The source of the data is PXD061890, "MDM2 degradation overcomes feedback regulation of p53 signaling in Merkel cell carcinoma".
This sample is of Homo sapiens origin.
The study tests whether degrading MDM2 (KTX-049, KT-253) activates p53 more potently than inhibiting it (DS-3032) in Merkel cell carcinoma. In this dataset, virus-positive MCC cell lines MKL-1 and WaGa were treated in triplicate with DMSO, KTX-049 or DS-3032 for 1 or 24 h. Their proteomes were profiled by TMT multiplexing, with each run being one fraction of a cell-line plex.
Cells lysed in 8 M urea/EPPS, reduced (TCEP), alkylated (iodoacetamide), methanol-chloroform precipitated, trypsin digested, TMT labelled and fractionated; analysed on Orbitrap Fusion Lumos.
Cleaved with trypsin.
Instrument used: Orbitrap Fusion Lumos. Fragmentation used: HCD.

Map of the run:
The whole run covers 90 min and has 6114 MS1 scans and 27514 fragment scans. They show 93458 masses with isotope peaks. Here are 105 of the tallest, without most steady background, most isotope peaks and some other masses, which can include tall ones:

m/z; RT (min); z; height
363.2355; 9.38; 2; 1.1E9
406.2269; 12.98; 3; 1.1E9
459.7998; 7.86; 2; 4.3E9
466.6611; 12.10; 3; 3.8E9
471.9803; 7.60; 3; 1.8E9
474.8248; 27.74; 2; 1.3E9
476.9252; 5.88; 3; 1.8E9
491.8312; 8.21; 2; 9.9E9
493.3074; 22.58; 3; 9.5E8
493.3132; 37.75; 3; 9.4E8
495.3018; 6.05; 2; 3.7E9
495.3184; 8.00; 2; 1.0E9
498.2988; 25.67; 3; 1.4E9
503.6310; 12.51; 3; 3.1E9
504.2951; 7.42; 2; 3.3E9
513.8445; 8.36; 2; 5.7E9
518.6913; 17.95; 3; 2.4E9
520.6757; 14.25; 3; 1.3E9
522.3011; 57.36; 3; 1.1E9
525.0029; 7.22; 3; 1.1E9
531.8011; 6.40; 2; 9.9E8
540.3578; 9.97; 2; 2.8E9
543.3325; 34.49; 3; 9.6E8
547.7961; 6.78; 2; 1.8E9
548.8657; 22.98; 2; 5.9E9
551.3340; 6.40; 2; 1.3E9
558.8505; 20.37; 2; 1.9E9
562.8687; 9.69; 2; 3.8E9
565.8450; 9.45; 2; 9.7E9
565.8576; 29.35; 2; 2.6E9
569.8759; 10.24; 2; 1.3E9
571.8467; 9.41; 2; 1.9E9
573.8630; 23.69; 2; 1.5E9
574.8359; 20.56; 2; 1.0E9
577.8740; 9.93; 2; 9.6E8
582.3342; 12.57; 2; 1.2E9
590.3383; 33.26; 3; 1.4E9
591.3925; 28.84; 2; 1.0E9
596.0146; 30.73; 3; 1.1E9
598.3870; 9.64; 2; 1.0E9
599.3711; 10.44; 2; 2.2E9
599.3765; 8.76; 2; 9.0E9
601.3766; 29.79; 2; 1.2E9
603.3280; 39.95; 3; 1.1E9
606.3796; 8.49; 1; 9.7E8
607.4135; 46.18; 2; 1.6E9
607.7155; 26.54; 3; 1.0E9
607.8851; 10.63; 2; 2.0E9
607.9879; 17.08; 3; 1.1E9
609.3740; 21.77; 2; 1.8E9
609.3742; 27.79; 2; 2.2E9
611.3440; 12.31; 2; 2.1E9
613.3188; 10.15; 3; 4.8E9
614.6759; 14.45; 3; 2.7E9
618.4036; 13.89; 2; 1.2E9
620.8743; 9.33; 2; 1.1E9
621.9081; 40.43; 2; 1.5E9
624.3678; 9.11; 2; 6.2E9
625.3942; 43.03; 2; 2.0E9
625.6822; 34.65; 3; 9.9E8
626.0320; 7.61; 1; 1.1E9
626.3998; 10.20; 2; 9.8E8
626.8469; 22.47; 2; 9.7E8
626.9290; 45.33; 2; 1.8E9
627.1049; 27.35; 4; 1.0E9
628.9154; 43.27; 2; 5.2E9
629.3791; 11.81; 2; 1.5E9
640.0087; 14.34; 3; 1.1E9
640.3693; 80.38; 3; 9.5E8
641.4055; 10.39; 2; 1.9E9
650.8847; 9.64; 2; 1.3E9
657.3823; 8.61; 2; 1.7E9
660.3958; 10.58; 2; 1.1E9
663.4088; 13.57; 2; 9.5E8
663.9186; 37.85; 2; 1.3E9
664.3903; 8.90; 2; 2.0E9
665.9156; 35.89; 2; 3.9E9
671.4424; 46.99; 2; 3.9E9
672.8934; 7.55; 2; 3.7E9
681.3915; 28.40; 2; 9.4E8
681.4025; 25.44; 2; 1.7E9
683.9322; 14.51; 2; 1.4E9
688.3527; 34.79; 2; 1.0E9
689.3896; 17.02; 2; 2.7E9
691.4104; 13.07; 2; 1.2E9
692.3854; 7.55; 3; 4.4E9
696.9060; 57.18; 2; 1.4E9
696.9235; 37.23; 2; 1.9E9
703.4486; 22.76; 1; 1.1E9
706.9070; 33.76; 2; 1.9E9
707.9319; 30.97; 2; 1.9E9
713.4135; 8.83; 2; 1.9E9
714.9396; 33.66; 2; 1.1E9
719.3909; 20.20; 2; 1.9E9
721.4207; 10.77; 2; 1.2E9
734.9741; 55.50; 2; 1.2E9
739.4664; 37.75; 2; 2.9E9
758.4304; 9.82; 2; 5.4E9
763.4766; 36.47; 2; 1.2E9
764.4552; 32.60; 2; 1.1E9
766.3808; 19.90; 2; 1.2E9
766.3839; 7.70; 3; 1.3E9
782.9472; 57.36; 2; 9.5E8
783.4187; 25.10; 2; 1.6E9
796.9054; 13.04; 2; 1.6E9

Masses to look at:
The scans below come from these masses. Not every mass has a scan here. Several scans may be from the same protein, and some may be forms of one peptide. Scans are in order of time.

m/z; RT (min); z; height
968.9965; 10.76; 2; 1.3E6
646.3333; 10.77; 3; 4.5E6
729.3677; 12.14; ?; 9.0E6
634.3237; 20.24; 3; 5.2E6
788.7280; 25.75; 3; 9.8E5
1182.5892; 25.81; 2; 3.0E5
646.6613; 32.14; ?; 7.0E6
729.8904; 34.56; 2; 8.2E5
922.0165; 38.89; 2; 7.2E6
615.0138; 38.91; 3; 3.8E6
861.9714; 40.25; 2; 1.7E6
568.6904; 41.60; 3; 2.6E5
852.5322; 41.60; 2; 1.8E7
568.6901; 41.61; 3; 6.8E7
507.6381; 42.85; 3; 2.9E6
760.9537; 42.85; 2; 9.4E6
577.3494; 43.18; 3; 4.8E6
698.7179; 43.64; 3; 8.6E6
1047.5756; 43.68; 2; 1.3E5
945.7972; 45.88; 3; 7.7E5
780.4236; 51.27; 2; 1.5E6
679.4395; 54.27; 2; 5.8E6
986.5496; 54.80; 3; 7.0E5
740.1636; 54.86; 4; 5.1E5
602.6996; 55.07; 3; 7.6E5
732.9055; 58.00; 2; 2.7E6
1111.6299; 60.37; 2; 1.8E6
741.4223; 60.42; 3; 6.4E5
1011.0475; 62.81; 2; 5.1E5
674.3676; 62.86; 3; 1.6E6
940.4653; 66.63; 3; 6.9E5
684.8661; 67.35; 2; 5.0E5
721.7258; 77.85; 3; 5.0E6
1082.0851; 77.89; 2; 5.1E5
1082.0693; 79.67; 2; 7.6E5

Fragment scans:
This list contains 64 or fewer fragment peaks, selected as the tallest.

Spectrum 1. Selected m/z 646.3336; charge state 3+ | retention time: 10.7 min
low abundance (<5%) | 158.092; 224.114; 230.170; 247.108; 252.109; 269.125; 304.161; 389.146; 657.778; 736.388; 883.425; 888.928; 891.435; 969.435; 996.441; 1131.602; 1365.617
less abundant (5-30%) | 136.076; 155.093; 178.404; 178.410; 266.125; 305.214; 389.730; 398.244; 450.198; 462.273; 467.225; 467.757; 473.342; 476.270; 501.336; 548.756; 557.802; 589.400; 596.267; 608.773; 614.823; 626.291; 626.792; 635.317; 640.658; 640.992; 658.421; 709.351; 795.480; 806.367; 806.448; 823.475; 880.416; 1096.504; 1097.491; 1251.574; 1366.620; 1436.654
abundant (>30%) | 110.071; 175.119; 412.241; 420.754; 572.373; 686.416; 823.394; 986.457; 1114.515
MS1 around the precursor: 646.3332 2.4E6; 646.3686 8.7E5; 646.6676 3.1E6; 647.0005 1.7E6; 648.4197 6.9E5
Best hit: (tmtpro)-PVANHQYNIEYER
Conf.: 0.99
Fragment assignments:
b4 686.42
y7 986.46
imm H 110.07
y8 1114.52
y6 823.39
b3 572.37
b5²⁺ 412.24
y1 175.12
b2 501.34
b6²⁺ 476.27
y8-NH3 1097.49
y4 596.27
y3 467.23
precursor-NH3³⁺ iso1 640.99
b6-NH3²⁺ 467.76
y5 709.35
a4 658.42
b5 823.48
intact tag 305.21
precursor-NH3³⁺ 640.66
y9 1251.57
a2 473.34
b8²⁺ 614.82
imm Y 136.08
y6-NH3 806.37
HQ internal 266.13
b5-NH3 806.45
y11 1436.65
y8-H2O 1096.50
y9²⁺ iso1 626.79
y3-NH3 450.20
y9²⁺ 626.29
y10 iso1 1366.62
y8-H2O²⁺ 548.76
a5 795.48
b7²⁺ 557.80
y10 1365.62
NH internal 252.11
y2 304.16
y7-NH3 969.44
y1-NH3 158.09
NH-CO internal 224.11

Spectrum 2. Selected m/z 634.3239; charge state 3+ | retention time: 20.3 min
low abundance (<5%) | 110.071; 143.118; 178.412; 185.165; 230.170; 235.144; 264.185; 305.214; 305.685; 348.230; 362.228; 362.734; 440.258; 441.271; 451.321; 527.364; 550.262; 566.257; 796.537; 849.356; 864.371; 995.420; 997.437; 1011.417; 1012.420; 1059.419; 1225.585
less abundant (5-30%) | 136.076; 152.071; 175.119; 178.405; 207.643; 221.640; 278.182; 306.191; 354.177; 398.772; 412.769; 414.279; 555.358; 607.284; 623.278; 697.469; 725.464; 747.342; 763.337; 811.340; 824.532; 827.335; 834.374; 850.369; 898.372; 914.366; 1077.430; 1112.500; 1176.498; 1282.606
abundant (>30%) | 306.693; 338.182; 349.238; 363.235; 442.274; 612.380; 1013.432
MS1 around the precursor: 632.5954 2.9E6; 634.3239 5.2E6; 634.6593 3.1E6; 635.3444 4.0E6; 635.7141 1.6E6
Best hit: (tmtpro)-HIGLVYSGM(diox)GPDYR
Conf.: 0.90
Fragment assignments:
b3²⁺ 306.69
b1 442.27
b4²⁺ 363.24
y2 338.18
b3 612.38
b4 725.46
y9 1077.43
b5²⁺ 412.77
y8 914.37
imm Y 136.08
b2 555.36
b5 824.53
a1 414.28
y5 607.28
a4 697.47
y1 175.12
b1²⁺ 221.64
b2²⁺ 278.18
y7 827.34
y10 1176.50
intact tag 305.21
imm H 110.07
a5 796.54
y4 550.26
y9-H2O 1059.42
a2 527.36

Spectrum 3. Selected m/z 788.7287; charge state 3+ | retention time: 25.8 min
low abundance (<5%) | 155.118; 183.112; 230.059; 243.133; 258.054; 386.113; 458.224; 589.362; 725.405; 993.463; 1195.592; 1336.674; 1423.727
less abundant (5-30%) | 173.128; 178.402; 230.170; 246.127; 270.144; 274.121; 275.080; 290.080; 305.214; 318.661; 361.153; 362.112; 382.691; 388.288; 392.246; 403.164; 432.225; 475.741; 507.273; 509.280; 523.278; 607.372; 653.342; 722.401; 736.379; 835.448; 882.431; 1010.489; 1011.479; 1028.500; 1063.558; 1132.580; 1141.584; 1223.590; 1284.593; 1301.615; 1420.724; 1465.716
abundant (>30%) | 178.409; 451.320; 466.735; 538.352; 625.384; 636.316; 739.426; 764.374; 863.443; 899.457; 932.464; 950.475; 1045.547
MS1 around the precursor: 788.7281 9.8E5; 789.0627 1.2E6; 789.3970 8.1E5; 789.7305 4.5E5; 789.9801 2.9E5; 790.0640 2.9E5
Best hit: (tmtpro)-SDEQVSIC(cam)LEC(cam)NSSK(tmtpro)
Conf.: 0.99
Fragment assignments:
b4 764.37
b6-H2O 932.46
y2 538.35
b5 863.44
y3 625.38
b6 950.48
y1 451.32
y4 739.43
y5 899.46
b3 636.32
b7-H2O 1045.55
IC(cam)-CO internal 246.13
b2 507.27
b7 1063.56
C(cam)LE internal 403.16
y6 1028.50
IC(cam) internal 274.12
b8 1223.59
y5-NH3 882.43
y4-NH3 722.40
y7 1141.58
y8 1301.62
y6-NH3 1011.48
SIC(cam) internal 361.15
a4 736.38
y6-H2O 1010.49
b1 392.25
a5 835.45
intact tag 305.21
C(cam)N internal 275.08
b10 1465.72
C(cam)NS internal 362.11
y8-NH3 1284.59
y3-H2O 607.37
EC(cam) internal 290.08
b9 1336.67
LE internal 243.13
a8 1195.59

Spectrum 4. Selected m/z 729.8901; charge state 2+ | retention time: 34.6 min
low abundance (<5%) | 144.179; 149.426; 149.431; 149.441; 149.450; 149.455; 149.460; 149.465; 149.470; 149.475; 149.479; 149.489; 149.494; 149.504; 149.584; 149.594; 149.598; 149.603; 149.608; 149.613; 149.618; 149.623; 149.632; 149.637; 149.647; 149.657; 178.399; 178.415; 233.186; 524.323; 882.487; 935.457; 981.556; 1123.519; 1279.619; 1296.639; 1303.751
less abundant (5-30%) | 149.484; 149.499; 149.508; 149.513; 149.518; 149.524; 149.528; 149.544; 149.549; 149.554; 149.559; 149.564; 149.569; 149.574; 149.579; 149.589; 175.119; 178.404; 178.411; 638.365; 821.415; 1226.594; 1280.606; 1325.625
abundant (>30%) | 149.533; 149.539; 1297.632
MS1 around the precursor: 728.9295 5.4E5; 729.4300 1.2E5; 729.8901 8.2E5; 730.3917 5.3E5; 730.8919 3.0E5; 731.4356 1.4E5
Best hit: unknown

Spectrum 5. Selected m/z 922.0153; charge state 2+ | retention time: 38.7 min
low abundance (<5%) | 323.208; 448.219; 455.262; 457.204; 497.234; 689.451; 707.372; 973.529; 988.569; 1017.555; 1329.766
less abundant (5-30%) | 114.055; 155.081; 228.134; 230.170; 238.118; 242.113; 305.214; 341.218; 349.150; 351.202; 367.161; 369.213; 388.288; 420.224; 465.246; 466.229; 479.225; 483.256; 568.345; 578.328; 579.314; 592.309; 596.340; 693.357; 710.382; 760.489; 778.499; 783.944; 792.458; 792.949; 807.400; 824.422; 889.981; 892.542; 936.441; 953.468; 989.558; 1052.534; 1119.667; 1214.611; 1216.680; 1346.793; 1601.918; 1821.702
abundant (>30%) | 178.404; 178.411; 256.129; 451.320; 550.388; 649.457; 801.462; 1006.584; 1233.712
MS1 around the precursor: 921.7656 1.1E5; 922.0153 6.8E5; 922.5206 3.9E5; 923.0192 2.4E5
Best hit: (ac)-AQPGTLNLNNEVVK(tmtpro)
Conf.: 0.99
Fragment assignments:
y1 451.32
y2 550.39
y6 1006.58
y3 649.46
y12²⁺ 801.46
y8 1233.71
PGT internal 256.13
y5 892.54
y4 778.50
PGT-H2O internal 238.12
PGTLNL internal 596.34
PGTLN internal 483.26
y7 1119.67
y12-NH3²⁺ 792.95
y6-NH3 989.56
LNL internal 341.22
b2 242.11
PGTL internal 369.21
b5-H2O 479.23
LN internal 228.13
y12-H2O²⁺ 792.46
y8-NH3 1216.68
intact tag 305.21
y9 1346.79
b1 114.06
y12 1601.92
y4-H2O 760.49
PG internal 155.08
b6-H2O 592.31
y6-H2O 988.57
NNEV internal 457.20
LNLN internal 455.26
b5 497.23
y9-NH3 1329.77

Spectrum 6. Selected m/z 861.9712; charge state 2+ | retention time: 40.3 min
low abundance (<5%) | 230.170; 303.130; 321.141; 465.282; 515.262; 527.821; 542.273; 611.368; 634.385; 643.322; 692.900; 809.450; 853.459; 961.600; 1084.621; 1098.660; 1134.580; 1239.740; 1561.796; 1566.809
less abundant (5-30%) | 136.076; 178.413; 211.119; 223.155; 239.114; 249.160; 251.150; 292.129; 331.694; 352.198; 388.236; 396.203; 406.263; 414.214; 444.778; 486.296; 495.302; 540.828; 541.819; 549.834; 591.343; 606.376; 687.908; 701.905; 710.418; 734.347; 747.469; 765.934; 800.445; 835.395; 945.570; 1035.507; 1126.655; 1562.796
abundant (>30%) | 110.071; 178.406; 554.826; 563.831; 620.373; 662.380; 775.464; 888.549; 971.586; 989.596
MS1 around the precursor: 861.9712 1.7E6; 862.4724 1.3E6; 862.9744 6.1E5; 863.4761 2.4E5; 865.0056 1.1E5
Best hit: (tmtpro)-TGQALLTHLYQSS
Conf.: 0.99
Fragment assignments:
b7 989.60
b8²⁺ 563.83
b9²⁺ 620.37
b8-H2O²⁺ 554.83
imm H 110.07
b5 775.46
b6 888.55
b4 662.38
b7-H2O 971.59
b10²⁺ 701.91
b11²⁺ 765.93
b3 591.34
LTH internal 352.20
y6 734.35
HL internal 251.15
b8 1126.66
YQ internal 292.13
TH-CO internal 211.12
TH internal 239.11
b1 406.26
a5 747.47
y7 835.40
b12-H2O²⁺ 800.45
HL-CO internal 223.16
imm Y 136.08
HLY internal 414.21
b12²⁺ 809.45
y3-H2O 303.13
a7 961.60
b9-H2O²⁺ 611.37
HLYQ internal 542.27
b10-H2O²⁺ 692.90
y3 321.14
a4 634.39
a8 1098.66
b9 1239.74
LLTH internal 465.28
precursor-NH3²⁺ 853.46
THLY internal 515.26

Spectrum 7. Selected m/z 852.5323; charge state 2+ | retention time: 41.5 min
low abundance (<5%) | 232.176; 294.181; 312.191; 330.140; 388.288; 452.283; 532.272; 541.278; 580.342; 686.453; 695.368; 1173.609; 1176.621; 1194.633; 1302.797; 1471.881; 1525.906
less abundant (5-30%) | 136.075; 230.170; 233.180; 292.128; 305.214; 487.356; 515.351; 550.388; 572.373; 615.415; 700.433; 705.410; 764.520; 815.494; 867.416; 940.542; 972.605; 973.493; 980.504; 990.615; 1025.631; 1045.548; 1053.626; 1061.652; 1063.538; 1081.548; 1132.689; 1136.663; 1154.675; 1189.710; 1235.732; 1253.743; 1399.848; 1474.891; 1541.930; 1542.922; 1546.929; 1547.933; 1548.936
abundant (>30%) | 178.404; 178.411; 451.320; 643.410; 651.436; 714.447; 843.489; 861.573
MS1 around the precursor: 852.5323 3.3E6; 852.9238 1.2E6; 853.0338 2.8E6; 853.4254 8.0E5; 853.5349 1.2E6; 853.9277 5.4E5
Best hit: (tmtpro)-PLGAAEPITVK(tmtpro)
Conf.: 0.99
Fragment assignments:
y5 861.57
b6 843.49
y1 451.32
b5 714.45
y3 651.44
b4 643.41
b2 515.35
b8 1053.63
y9 1189.71
intact tag 305.21
b3 572.37
y7 1061.65
y2 550.39
y6 990.62
b9 1154.68
a2 487.36
b10-H2O 1235.73
b10 1253.74
a6 815.49
y6-H2O 972.61
b7 940.54
y8 1132.69
a4 615.42
b9-H2O 1136.66
a8 1025.63
y4 764.52
y10 1302.80
PIT-H2O internal 294.18
a5 686.45
PIT internal 312.19

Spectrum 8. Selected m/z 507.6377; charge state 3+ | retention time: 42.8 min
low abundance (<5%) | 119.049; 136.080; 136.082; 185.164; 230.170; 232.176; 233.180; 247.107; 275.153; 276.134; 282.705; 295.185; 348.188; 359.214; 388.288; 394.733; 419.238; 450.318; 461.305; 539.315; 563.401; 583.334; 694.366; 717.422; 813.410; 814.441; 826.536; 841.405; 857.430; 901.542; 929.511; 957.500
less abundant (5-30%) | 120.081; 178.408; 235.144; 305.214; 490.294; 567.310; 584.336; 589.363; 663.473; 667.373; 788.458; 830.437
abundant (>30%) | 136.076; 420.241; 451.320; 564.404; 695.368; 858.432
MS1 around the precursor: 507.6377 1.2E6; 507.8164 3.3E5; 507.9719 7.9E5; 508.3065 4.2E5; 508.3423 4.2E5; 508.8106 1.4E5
Best hit: (tmtpro)-DFQYVLK(tmtpro)
Conf.: 0.99
Fragment assignments:
b3 695.37
y2 564.40
imm Y 136.08
y1 451.32
b4 858.43
b1 420.24
b2 567.31
a4 830.44
a3 667.37
y3 663.47
imm F 120.08
intact tag 305.21
a2 539.32
b5 957.50
y4 826.54
b4-NH3 841.41
FQ internal 276.13
a5 929.51
y2²⁺ 282.71

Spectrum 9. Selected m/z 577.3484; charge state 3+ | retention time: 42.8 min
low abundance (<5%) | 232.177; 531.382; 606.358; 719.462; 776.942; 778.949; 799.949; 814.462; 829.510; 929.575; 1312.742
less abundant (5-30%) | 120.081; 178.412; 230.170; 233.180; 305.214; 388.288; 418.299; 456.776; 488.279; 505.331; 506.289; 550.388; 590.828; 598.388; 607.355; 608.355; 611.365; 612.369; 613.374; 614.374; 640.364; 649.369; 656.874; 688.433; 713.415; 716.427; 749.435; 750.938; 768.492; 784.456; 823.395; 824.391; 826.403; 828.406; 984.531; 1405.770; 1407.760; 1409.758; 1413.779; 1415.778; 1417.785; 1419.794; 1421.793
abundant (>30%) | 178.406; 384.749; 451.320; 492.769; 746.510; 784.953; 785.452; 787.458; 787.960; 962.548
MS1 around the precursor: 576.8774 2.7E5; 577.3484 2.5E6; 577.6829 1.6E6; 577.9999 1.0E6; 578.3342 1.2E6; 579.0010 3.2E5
Best hit: (tmtpro)-LSLTQDPVVK(tmtpro) with a sodium ion in place of a proton (+21.982 Da); the site is not settled
Conf.: 0.40
Fragment assignments:
y1 451.32
y4 746.51
b1 418.30
y6²⁺ 506.29
intact tag 305.21
y2 550.39
b2 505.33
b6 984.53
y9²⁺ 656.87
b5-H2O 829.51
b4 719.46
y9 1312.74

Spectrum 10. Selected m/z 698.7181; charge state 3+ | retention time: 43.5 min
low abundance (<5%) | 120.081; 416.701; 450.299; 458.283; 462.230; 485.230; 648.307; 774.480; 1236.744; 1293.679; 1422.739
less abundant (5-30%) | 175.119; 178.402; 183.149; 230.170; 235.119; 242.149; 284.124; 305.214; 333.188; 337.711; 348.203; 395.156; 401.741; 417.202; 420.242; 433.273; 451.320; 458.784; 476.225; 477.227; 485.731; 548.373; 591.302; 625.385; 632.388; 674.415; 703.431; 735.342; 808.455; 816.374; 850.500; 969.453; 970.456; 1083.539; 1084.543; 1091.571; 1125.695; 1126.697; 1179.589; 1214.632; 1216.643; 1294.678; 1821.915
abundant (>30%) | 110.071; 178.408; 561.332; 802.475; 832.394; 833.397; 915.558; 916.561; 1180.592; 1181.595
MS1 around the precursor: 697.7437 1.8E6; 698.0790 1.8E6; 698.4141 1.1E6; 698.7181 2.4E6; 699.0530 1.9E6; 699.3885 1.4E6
Best hit: (tmtpro)-QQLQLPLHPSWEASR
Conf.: 0.99
Fragment assignments:
y7 832.39
imm H 110.07
b2 561.33
b4 802.48
b5 iso1 916.56
b5 915.56
b1 433.27
b3 674.42
y10 1179.59
y1 175.12
b7 iso1 1126.70
y8 969.45
y6 735.34
y3 333.19
intact tag 305.21
PLH internal 348.20
b7 1125.70
b11-NH3²⁺ 808.46
y8-H2O²⁺ 476.23
a4 774.48
y8²⁺ 485.23
y4 462.23
y5 648.31
y7²⁺ 416.70

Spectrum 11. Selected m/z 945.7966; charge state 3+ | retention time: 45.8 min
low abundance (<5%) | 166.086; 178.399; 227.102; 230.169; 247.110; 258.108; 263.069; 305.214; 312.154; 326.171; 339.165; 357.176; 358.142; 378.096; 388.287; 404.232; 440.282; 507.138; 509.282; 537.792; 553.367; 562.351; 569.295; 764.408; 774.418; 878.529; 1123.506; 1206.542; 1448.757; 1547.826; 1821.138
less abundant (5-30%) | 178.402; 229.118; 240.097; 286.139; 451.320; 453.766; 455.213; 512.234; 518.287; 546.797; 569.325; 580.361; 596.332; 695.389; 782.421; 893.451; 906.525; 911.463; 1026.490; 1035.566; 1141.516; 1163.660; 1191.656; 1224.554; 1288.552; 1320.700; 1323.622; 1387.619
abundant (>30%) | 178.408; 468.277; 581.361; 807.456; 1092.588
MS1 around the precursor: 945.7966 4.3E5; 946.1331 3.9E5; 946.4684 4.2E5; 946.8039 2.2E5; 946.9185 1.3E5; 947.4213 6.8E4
Best hit: (tmtpro)-YIPEVEGVEQVM(ox)DDESDEK(tmtpro)
Conf.: 0.99
Fragment assignments:
b2 581.36
b4 807.46
b7 1092.59
b1 468.28
y4 782.42
b5 906.53
y2 580.36
y1 451.32
b6 1035.57
y7 1141.52
b8 1191.66
y8-CH4SO 1224.55
y3 695.39
y8 1288.55
y6 1026.49
y5 911.46
b9 1320.70
EQ-H2O internal 240.10
y9-CH4SO 1323.62
y5-H2O 893.45
PEVEG internal 512.23
VEG internal 286.14
PEVE internal 455.21
EV internal 229.12
y9 1387.62
a8 1163.66
M(ox)DD internal 378.10
a2 553.37
PE internal 227.10
EQ internal 258.11
M(ox)D internal 263.07
M(ox)DDE internal 507.14
y2-H2O 562.35
a5 878.53
b10 1448.76
a1 440.28
intact tag 305.21
VEQ-H2O internal 339.17
PEV internal 326.17
y4-H2O 764.41
VM(ox) internal 247.11
y7-H2O 1123.51
VEQ internal 357.18
b11 1547.83

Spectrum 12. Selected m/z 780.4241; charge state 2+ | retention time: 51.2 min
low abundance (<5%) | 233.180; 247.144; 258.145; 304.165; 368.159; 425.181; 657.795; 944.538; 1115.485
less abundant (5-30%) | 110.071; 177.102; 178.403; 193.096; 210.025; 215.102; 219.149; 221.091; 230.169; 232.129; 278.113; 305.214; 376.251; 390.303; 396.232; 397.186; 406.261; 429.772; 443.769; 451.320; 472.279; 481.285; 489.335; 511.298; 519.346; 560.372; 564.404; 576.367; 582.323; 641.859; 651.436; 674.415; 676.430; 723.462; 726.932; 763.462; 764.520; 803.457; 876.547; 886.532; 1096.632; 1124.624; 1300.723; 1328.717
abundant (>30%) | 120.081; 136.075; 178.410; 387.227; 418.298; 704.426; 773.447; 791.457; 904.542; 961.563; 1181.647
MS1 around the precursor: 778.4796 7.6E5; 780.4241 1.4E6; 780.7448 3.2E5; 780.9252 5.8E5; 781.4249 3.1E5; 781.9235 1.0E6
Best hit: (tmtpro)-ITGQSLGYGFVN
Conf.: 0.99
Fragment assignments:
b7 961.56
b5 791.46
imm Y 136.08
imm F 120.08
b4 704.43
b9 1181.65
b1 418.30
b5-H2O 773.45
b6 904.54
y2 232.13
b2 519.35
b6-H2O 886.53
GYG internal 278.11
GY-CO internal 193.10
b3 576.37
a8 1096.63
b8 1124.62
FV-CO internal 219.15
a1 390.30
GY internal 221.09
intact tag 305.21
a4 676.43
y2-NH3 215.10
a10 1300.72
a6 876.55
a5 763.46
b10 1328.72
GYGF internal 425.18
FV internal 247.14
b7-NH3 944.54
YGF internal 368.16
SLG internal 258.15
GFV internal 304.17

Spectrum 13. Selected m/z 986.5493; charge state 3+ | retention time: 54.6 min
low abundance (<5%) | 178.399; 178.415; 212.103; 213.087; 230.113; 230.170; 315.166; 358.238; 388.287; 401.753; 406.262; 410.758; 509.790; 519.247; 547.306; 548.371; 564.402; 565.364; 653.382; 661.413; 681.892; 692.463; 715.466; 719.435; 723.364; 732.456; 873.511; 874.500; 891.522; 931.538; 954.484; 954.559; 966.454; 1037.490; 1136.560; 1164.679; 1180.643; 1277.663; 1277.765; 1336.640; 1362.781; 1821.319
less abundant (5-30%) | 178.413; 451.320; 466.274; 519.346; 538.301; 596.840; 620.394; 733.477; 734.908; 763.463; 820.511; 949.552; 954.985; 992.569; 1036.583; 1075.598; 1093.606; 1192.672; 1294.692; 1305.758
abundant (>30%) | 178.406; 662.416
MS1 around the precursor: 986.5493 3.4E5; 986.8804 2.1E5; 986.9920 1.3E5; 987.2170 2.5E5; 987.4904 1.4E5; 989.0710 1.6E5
Best hit: (tmtpro)-TITISESGVIGSTLNSTTQTPNK(tmtpro)
Conf.: 0.99
Fragment assignments:
y3 662.42
b9 1192.67
b8 1093.61
y4 763.46
y7-H2O²⁺ 538.30
y1 451.32
b10 1305.76
b4 733.48
b3 620.39
b6 949.55
b5 820.51
b7 1036.58
b8-H2O 1075.60
y6 992.57
b2 519.35
y9 1294.69
y5 891.52
b11 1362.78
y2 565.36
y7²⁺ 547.31
a9 1164.68
b4-H2O 715.47
y8 1180.64
PN internal 212.10
y5-NH3 874.50
LNS internal 315.17
b1 406.26
y9-NH3 1277.66
b6-H2O 931.54
a10 1277.77
y5-H2O 873.51
TQ internal 230.11

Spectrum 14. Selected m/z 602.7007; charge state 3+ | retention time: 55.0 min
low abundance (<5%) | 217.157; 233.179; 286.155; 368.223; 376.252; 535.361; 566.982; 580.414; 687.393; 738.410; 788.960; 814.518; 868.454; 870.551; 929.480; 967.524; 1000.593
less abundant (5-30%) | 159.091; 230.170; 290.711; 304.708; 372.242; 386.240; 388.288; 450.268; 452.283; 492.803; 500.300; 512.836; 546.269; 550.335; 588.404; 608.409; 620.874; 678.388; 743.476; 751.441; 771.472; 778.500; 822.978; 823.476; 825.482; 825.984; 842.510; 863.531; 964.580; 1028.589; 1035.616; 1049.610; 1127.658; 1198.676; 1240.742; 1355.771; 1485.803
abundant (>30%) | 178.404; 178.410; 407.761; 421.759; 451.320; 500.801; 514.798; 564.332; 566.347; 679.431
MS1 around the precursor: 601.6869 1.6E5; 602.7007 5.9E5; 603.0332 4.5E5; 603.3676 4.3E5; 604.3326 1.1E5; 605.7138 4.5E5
Best hit: no reliable match

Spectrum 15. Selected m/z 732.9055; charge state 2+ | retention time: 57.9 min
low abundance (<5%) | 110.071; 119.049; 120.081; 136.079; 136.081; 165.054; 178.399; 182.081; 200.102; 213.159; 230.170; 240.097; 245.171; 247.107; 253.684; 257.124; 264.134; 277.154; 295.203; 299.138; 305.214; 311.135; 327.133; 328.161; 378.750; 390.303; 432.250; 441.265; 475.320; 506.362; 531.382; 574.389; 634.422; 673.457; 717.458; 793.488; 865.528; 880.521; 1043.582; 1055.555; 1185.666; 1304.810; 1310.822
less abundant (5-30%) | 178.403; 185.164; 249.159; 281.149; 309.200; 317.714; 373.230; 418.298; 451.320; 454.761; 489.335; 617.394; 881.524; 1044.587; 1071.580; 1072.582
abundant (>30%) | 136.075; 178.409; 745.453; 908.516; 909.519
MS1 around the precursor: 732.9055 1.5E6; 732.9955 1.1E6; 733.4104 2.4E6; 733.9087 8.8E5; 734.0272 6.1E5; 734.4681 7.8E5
Best hit: (tmtpro)-LAQQYYLVY
Conf.: 0.99
Fragment assignments:
imm Y 136.08
b4 745.45
b5 908.52
b2 489.34
b1 418.30
b3 617.39
b6 1071.58
LV-CO internal 185.16
YL-CO internal 249.16
y2 281.15
AQ internal 200.10
a5 880.52
y1 182.08
intact tag 305.21
YY-CO internal 299.14
a1 390.30
YL internal 277.15
a6 1043.58
a4 717.46
QQ internal 257.12
YY internal 327.13
AQQ internal 328.16
LV internal 213.16

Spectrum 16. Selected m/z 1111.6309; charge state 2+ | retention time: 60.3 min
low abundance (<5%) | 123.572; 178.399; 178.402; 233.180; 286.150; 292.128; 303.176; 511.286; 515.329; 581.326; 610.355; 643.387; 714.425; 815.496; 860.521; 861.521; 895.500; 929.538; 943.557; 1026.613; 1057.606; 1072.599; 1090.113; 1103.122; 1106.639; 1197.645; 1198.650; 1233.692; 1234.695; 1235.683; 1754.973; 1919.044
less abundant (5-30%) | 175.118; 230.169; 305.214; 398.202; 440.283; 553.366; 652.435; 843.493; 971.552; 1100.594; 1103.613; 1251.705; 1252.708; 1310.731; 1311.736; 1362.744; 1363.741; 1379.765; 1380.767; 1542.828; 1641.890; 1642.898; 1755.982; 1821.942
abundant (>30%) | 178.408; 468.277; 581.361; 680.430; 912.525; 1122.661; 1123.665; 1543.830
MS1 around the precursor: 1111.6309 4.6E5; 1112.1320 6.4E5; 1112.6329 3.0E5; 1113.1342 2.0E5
Best hit: (tmtpro)-YLVYQEPIPTAQLVQR
Conf.: 0.99
Fragment assignments:
y10 iso1 1123.67
b1 468.28
b3 680.43
b2 581.36
y10 1122.66
y8 912.53
b6 1100.59
y11 iso1 1252.71
y13 1542.83
b4 843.49
y11 1251.71
a1 440.28
b5 971.55
intact tag 305.21
y12 1379.77
y1 175.12
y12-NH3 iso1 1363.74
b8 1310.73
a3 652.44
y12-NH3 1362.74
a2 553.37
y14 1641.89
PTAQ internal 398.20
PTAQLV internal 610.36
PTAQL internal 511.29
y15 1754.97
y8-NH3 895.50
b7 iso1 1198.65
y5 643.39
a4 815.50
a5 943.56
b7 1197.65
precursor-NH3²⁺ 1103.12
y2 303.18
y4 515.33
a6 1072.60
y11-H2O iso1 1234.70
y6 714.43
YQ internal 292.13
y11-H2O 1233.69
y2-NH3 286.15

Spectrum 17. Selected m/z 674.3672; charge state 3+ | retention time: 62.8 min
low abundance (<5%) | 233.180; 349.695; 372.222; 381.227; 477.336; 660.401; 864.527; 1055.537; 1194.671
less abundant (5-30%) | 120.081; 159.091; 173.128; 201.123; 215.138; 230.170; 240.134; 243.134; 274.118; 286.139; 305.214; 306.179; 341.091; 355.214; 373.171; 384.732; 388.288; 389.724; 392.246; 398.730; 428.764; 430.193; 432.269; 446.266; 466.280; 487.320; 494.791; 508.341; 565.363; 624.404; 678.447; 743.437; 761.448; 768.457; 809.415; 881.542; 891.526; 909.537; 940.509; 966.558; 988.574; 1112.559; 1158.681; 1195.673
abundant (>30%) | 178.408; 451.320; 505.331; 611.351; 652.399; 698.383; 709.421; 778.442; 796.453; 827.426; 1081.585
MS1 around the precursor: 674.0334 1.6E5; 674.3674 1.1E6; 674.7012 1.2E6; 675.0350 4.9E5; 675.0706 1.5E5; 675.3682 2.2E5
Best hit: (tmtpro)-SLFGSIGDIESC(cam)K(tmtpro)
Conf.: 0.99
Fragment assignments:
b5 796.45
y3 698.38
b8 1081.59
y1 451.32
y4 827.43
b5-H2O 778.44
y2 611.35
b2 505.33
b4 709.42
b3 652.40
IGD internal 286.14
y4-H2O 809.42
y2²⁺ 306.18
b6 909.54
b1 392.25
imm F 120.08
SI internal 201.12
intact tag 305.21
a5 768.46
b7 966.56
b6-H2O 891.53
IE internal 243.13
y7 1112.56
a6 881.54
SI-CO internal 173.13
a3 624.40
y5 940.51
b2-H2O 487.32
IE-CO internal 215.14
b9 iso1 1195.67
SIGD internal 373.17
b9 1194.67
y3²⁺ 349.70
y6 1055.54
a2 477.34

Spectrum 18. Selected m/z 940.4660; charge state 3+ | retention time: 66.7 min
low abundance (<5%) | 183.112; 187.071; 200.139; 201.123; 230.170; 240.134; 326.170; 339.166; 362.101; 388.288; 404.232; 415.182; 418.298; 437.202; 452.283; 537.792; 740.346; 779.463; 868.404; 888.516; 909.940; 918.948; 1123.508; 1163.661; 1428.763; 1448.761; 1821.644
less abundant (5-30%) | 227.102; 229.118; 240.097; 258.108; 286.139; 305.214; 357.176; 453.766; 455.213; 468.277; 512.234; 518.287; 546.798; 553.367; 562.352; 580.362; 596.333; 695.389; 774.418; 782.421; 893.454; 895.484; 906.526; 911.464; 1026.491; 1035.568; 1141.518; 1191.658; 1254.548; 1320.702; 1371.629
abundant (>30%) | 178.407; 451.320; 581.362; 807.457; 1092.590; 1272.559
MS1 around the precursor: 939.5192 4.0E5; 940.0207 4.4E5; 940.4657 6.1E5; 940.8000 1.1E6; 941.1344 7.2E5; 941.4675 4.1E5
Relative to scan 11, the neutral mass is about 15.99 Da lighter. Recurring here: scan 11's b10, y1, y2, y3, y4, y5, y6 and y7. Shifted by that mass: scan 11's y8 to 1272.56, y9 to 1371.63.
Best hit: (tmtpro)-YIPEVEGVEQVMDDESDEK(tmtpro)
Conf.: 0.99
Fragment assignments:
b2 581.36
b4 807.46
b7 1092.59
y8 1272.56
y1 451.32
b1 468.28
y4 782.42
b5 906.53
y7 1141.52
y2 580.36
b6 1035.57
y3 695.39
b8 1191.66
EQ-H2O internal 240.10
y6 1026.49
y5 911.46
VEG internal 286.14
b9 1320.70
EV internal 229.12
y9 1371.63
PEVEG internal 512.23
EQ internal 258.11
PEVE internal 455.21
y2-H2O 562.35
intact tag 305.21
a2 553.37
y8-H2O 1254.55
VEQ internal 357.18
y5-H2O 893.45
PE internal 227.10
VEQ-H2O internal 339.17
MDD internal 362.10
a8 1163.66
EVEG internal 415.18
PEV internal 326.17
EG internal 187.07
y7-H2O 1123.51
b5-H2O 888.52
a4 779.46
b10 1448.76
EV-CO internal 201.12

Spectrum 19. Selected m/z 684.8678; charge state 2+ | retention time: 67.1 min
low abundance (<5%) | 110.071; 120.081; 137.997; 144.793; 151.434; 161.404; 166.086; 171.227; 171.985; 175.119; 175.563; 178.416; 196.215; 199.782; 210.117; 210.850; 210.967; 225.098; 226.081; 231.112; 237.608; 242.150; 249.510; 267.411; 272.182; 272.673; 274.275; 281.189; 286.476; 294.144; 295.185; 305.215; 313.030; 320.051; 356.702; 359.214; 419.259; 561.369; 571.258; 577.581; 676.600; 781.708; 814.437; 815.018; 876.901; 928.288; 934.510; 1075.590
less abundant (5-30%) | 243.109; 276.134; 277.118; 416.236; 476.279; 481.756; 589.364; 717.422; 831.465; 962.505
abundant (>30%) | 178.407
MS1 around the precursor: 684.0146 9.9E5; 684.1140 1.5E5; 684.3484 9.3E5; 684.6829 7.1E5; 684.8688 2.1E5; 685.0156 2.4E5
Best hit: (tmtpro)-NGIQNMLQF
Conf.: 0.99
Fragment assignments:
b5 831.47
b3 589.36
b4 717.42
y2-H2O 276.13
b6 962.51
b2 476.28
y2-NH3 277.12
a6 934.51
b7 1075.59
y1 166.09
a3 561.37
b1 419.26
imm F 120.08
intact tag 305.22
b5-NH3 814.44
y2 294.14

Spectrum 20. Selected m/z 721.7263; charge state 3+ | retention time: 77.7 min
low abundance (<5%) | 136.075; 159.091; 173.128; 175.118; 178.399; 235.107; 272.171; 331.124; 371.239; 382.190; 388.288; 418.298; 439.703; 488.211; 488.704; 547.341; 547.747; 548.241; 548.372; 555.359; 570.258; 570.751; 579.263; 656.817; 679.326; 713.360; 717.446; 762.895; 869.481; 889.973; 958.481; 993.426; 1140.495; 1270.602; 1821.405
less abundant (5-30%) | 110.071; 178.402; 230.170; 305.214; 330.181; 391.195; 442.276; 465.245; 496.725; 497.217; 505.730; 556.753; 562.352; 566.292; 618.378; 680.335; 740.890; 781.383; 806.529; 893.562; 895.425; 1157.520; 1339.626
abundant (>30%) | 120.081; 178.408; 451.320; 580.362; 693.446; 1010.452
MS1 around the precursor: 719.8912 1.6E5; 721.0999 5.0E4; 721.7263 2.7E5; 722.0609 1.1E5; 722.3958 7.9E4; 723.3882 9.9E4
Best hit: (tmtpro)-C(cam)TNTNDFLSLLEK(tmtpro)
Conf.: 0.99
Fragment assignments:
b6 1010.45
y2 580.36
y1 451.32
y3 693.45
imm F 120.08
b3 680.34
b7 1157.52
y5 893.56
b9-H2O 1339.63
b4 781.38
b1 465.25
y2-H2O 562.35
intact tag 305.21
b5 895.43
b2 566.29
y4 806.53
b6-NH3 993.43
TND internal 331.12
b7-NH3 1140.50
b8 1270.60

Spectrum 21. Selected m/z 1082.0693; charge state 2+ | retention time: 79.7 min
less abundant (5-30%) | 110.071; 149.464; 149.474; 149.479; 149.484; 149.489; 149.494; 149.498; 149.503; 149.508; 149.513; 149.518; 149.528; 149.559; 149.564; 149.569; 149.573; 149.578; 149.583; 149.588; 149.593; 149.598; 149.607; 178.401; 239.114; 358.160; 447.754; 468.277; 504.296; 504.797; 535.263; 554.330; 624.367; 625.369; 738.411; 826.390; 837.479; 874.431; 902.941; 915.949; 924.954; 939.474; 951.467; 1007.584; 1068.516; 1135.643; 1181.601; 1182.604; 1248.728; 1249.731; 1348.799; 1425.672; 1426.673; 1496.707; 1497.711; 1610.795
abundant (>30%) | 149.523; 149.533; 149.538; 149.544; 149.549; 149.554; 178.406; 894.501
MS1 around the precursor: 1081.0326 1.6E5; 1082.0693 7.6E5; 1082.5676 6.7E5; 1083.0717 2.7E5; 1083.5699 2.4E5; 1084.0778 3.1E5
Best hit: (tmtpro)-YNEDLELEDAIHTAIL
Conf.: 0.70
Fragment assignments:
imm H 110.07
b6 1068.52
b10 iso1 1497.71
b14-NH3²⁺ 951.47
b4 826.39
b10 1496.71
b5 939.47
y5 554.33
b9 1425.67
b1 468.28
b7 iso1 1182.60
b7 1181.60

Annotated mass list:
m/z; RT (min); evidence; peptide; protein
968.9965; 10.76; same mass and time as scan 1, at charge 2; (tmtpro)-PVANHQYNIEYER; GTF2F2
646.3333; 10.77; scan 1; (tmtpro)-PVANHQYNIEYER; GTF2F2
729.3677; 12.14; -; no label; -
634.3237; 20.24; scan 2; (tmtpro)-HIGLVYSGM(diox)GPDYR; PSMA2
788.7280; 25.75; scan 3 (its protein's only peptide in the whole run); (tmtpro)-SDEQVSIC(cam)LEC(cam)NSSK(tmtpro); PCGF3 (rests on one peptide)
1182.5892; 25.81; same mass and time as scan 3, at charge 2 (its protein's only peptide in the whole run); (tmtpro)-SDEQVSIC(cam)LEC(cam)NSSK(tmtpro); PCGF3 (rests on one peptide)
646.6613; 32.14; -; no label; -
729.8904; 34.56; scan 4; no label; -
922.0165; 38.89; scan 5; (ac)-AQPGTLNLNNEVVK(tmtpro); SRFBP1
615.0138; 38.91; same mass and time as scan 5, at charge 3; (ac)-AQPGTLNLNNEVVK(tmtpro); SRFBP1
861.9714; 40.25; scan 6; (tmtpro)-TGQALLTHLYQSS; ELAVL3
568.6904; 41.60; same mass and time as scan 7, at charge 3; (tmtpro)-PLGAAEPITVK(tmtpro); ELAVL3
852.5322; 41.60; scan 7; (tmtpro)-PLGAAEPITVK(tmtpro); ELAVL3
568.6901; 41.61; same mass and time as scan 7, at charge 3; (tmtpro)-PLGAAEPITVK(tmtpro); ELAVL3
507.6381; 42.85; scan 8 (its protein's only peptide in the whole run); (tmtpro)-DFQYVLK(tmtpro); OLFM3 (rests on one peptide)
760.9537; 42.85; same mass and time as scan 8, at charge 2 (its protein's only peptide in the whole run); (tmtpro)-DFQYVLK(tmtpro); OLFM3 (rests on one peptide)
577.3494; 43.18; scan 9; (tmtpro)-LSLTQDPVVK(tmtpro) with a sodium ion in place of a proton (+21.982 Da); the site is not settled (only a guess); HSPA4L, if the peptide is right
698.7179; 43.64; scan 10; (tmtpro)-QQLQLPLHPSWEASR; SRFBP1
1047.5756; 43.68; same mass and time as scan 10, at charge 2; (tmtpro)-QQLQLPLHPSWEASR; SRFBP1
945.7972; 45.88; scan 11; (tmtpro)-YIPEVEGVEQVM(ox)DDESDEK(tmtpro); NFU1
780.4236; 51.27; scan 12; (tmtpro)-ITGQSLGYGFVN; ELAVL3 (or a close relative)
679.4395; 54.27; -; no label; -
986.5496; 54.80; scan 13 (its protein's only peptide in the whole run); (tmtpro)-TITISESGVIGSTLNSTTQTPNK(tmtpro); LIN54 (rests on one peptide)
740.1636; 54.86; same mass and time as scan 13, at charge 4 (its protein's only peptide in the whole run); (tmtpro)-TITISESGVIGSTLNSTTQTPNK(tmtpro); LIN54 (rests on one peptide)
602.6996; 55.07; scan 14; no label; -
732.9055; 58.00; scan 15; (tmtpro)-LAQQYYLVY; PSMA2
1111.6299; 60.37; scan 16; (tmtpro)-YLVYQEPIPTAQLVQR; PSMA2
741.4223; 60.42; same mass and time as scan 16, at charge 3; (tmtpro)-YLVYQEPIPTAQLVQR; PSMA2
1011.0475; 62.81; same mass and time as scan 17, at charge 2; (tmtpro)-SLFGSIGDIESC(cam)K(tmtpro); ELAVL3
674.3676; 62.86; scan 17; (tmtpro)-SLFGSIGDIESC(cam)K(tmtpro); ELAVL3
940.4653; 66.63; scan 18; (tmtpro)-YIPEVEGVEQVMDDESDEK(tmtpro); NFU1
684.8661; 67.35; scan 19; (tmtpro)-NGIQNMLQF; NFU1
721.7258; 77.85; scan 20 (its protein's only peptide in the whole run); (tmtpro)-C(cam)TNTNDFLSLLEK(tmtpro); HAT1 (rests on one peptide)
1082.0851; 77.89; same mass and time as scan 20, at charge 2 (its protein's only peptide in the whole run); (tmtpro)-C(cam)TNTNDFLSLLEK(tmtpro); HAT1 (rests on one peptide)
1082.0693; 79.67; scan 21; (tmtpro)-YNEDLELEDAIHTAIL (uncertain); PSMA2, if the peptide is right

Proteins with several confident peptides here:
- Scans 2, 15 and 16: 3 peptides of Proteasome subunit alpha type-2 (PSMA2, P25787). These scans cover residues 71-84 and 93-113 of its 234 residues. Scan 21 may belong here too.
- Scans 5 and 10: 2 peptides of Serum response factor-binding protein 1 (SRFBP1, Q8NEF9). These scans cover residues 2-15 and 394-408 of its 429 residues.
- Scans 6, 7, 12 and 17: 4 peptides of ELAV-like protein 3 (ELAVL3, Q14576). These scans cover residues 57-69, 75-86, 191-201 and 210-222 of its 367 residues. 1 of the peptides could also come from a close relative.
- Scans 11, 18 and 19: 2 peptides of NFU1 iron-sulfur cluster scaffold homolog, mitochondrial (NFU1, Q9UMS0). These scans cover residues 222-249 of its 254 residues.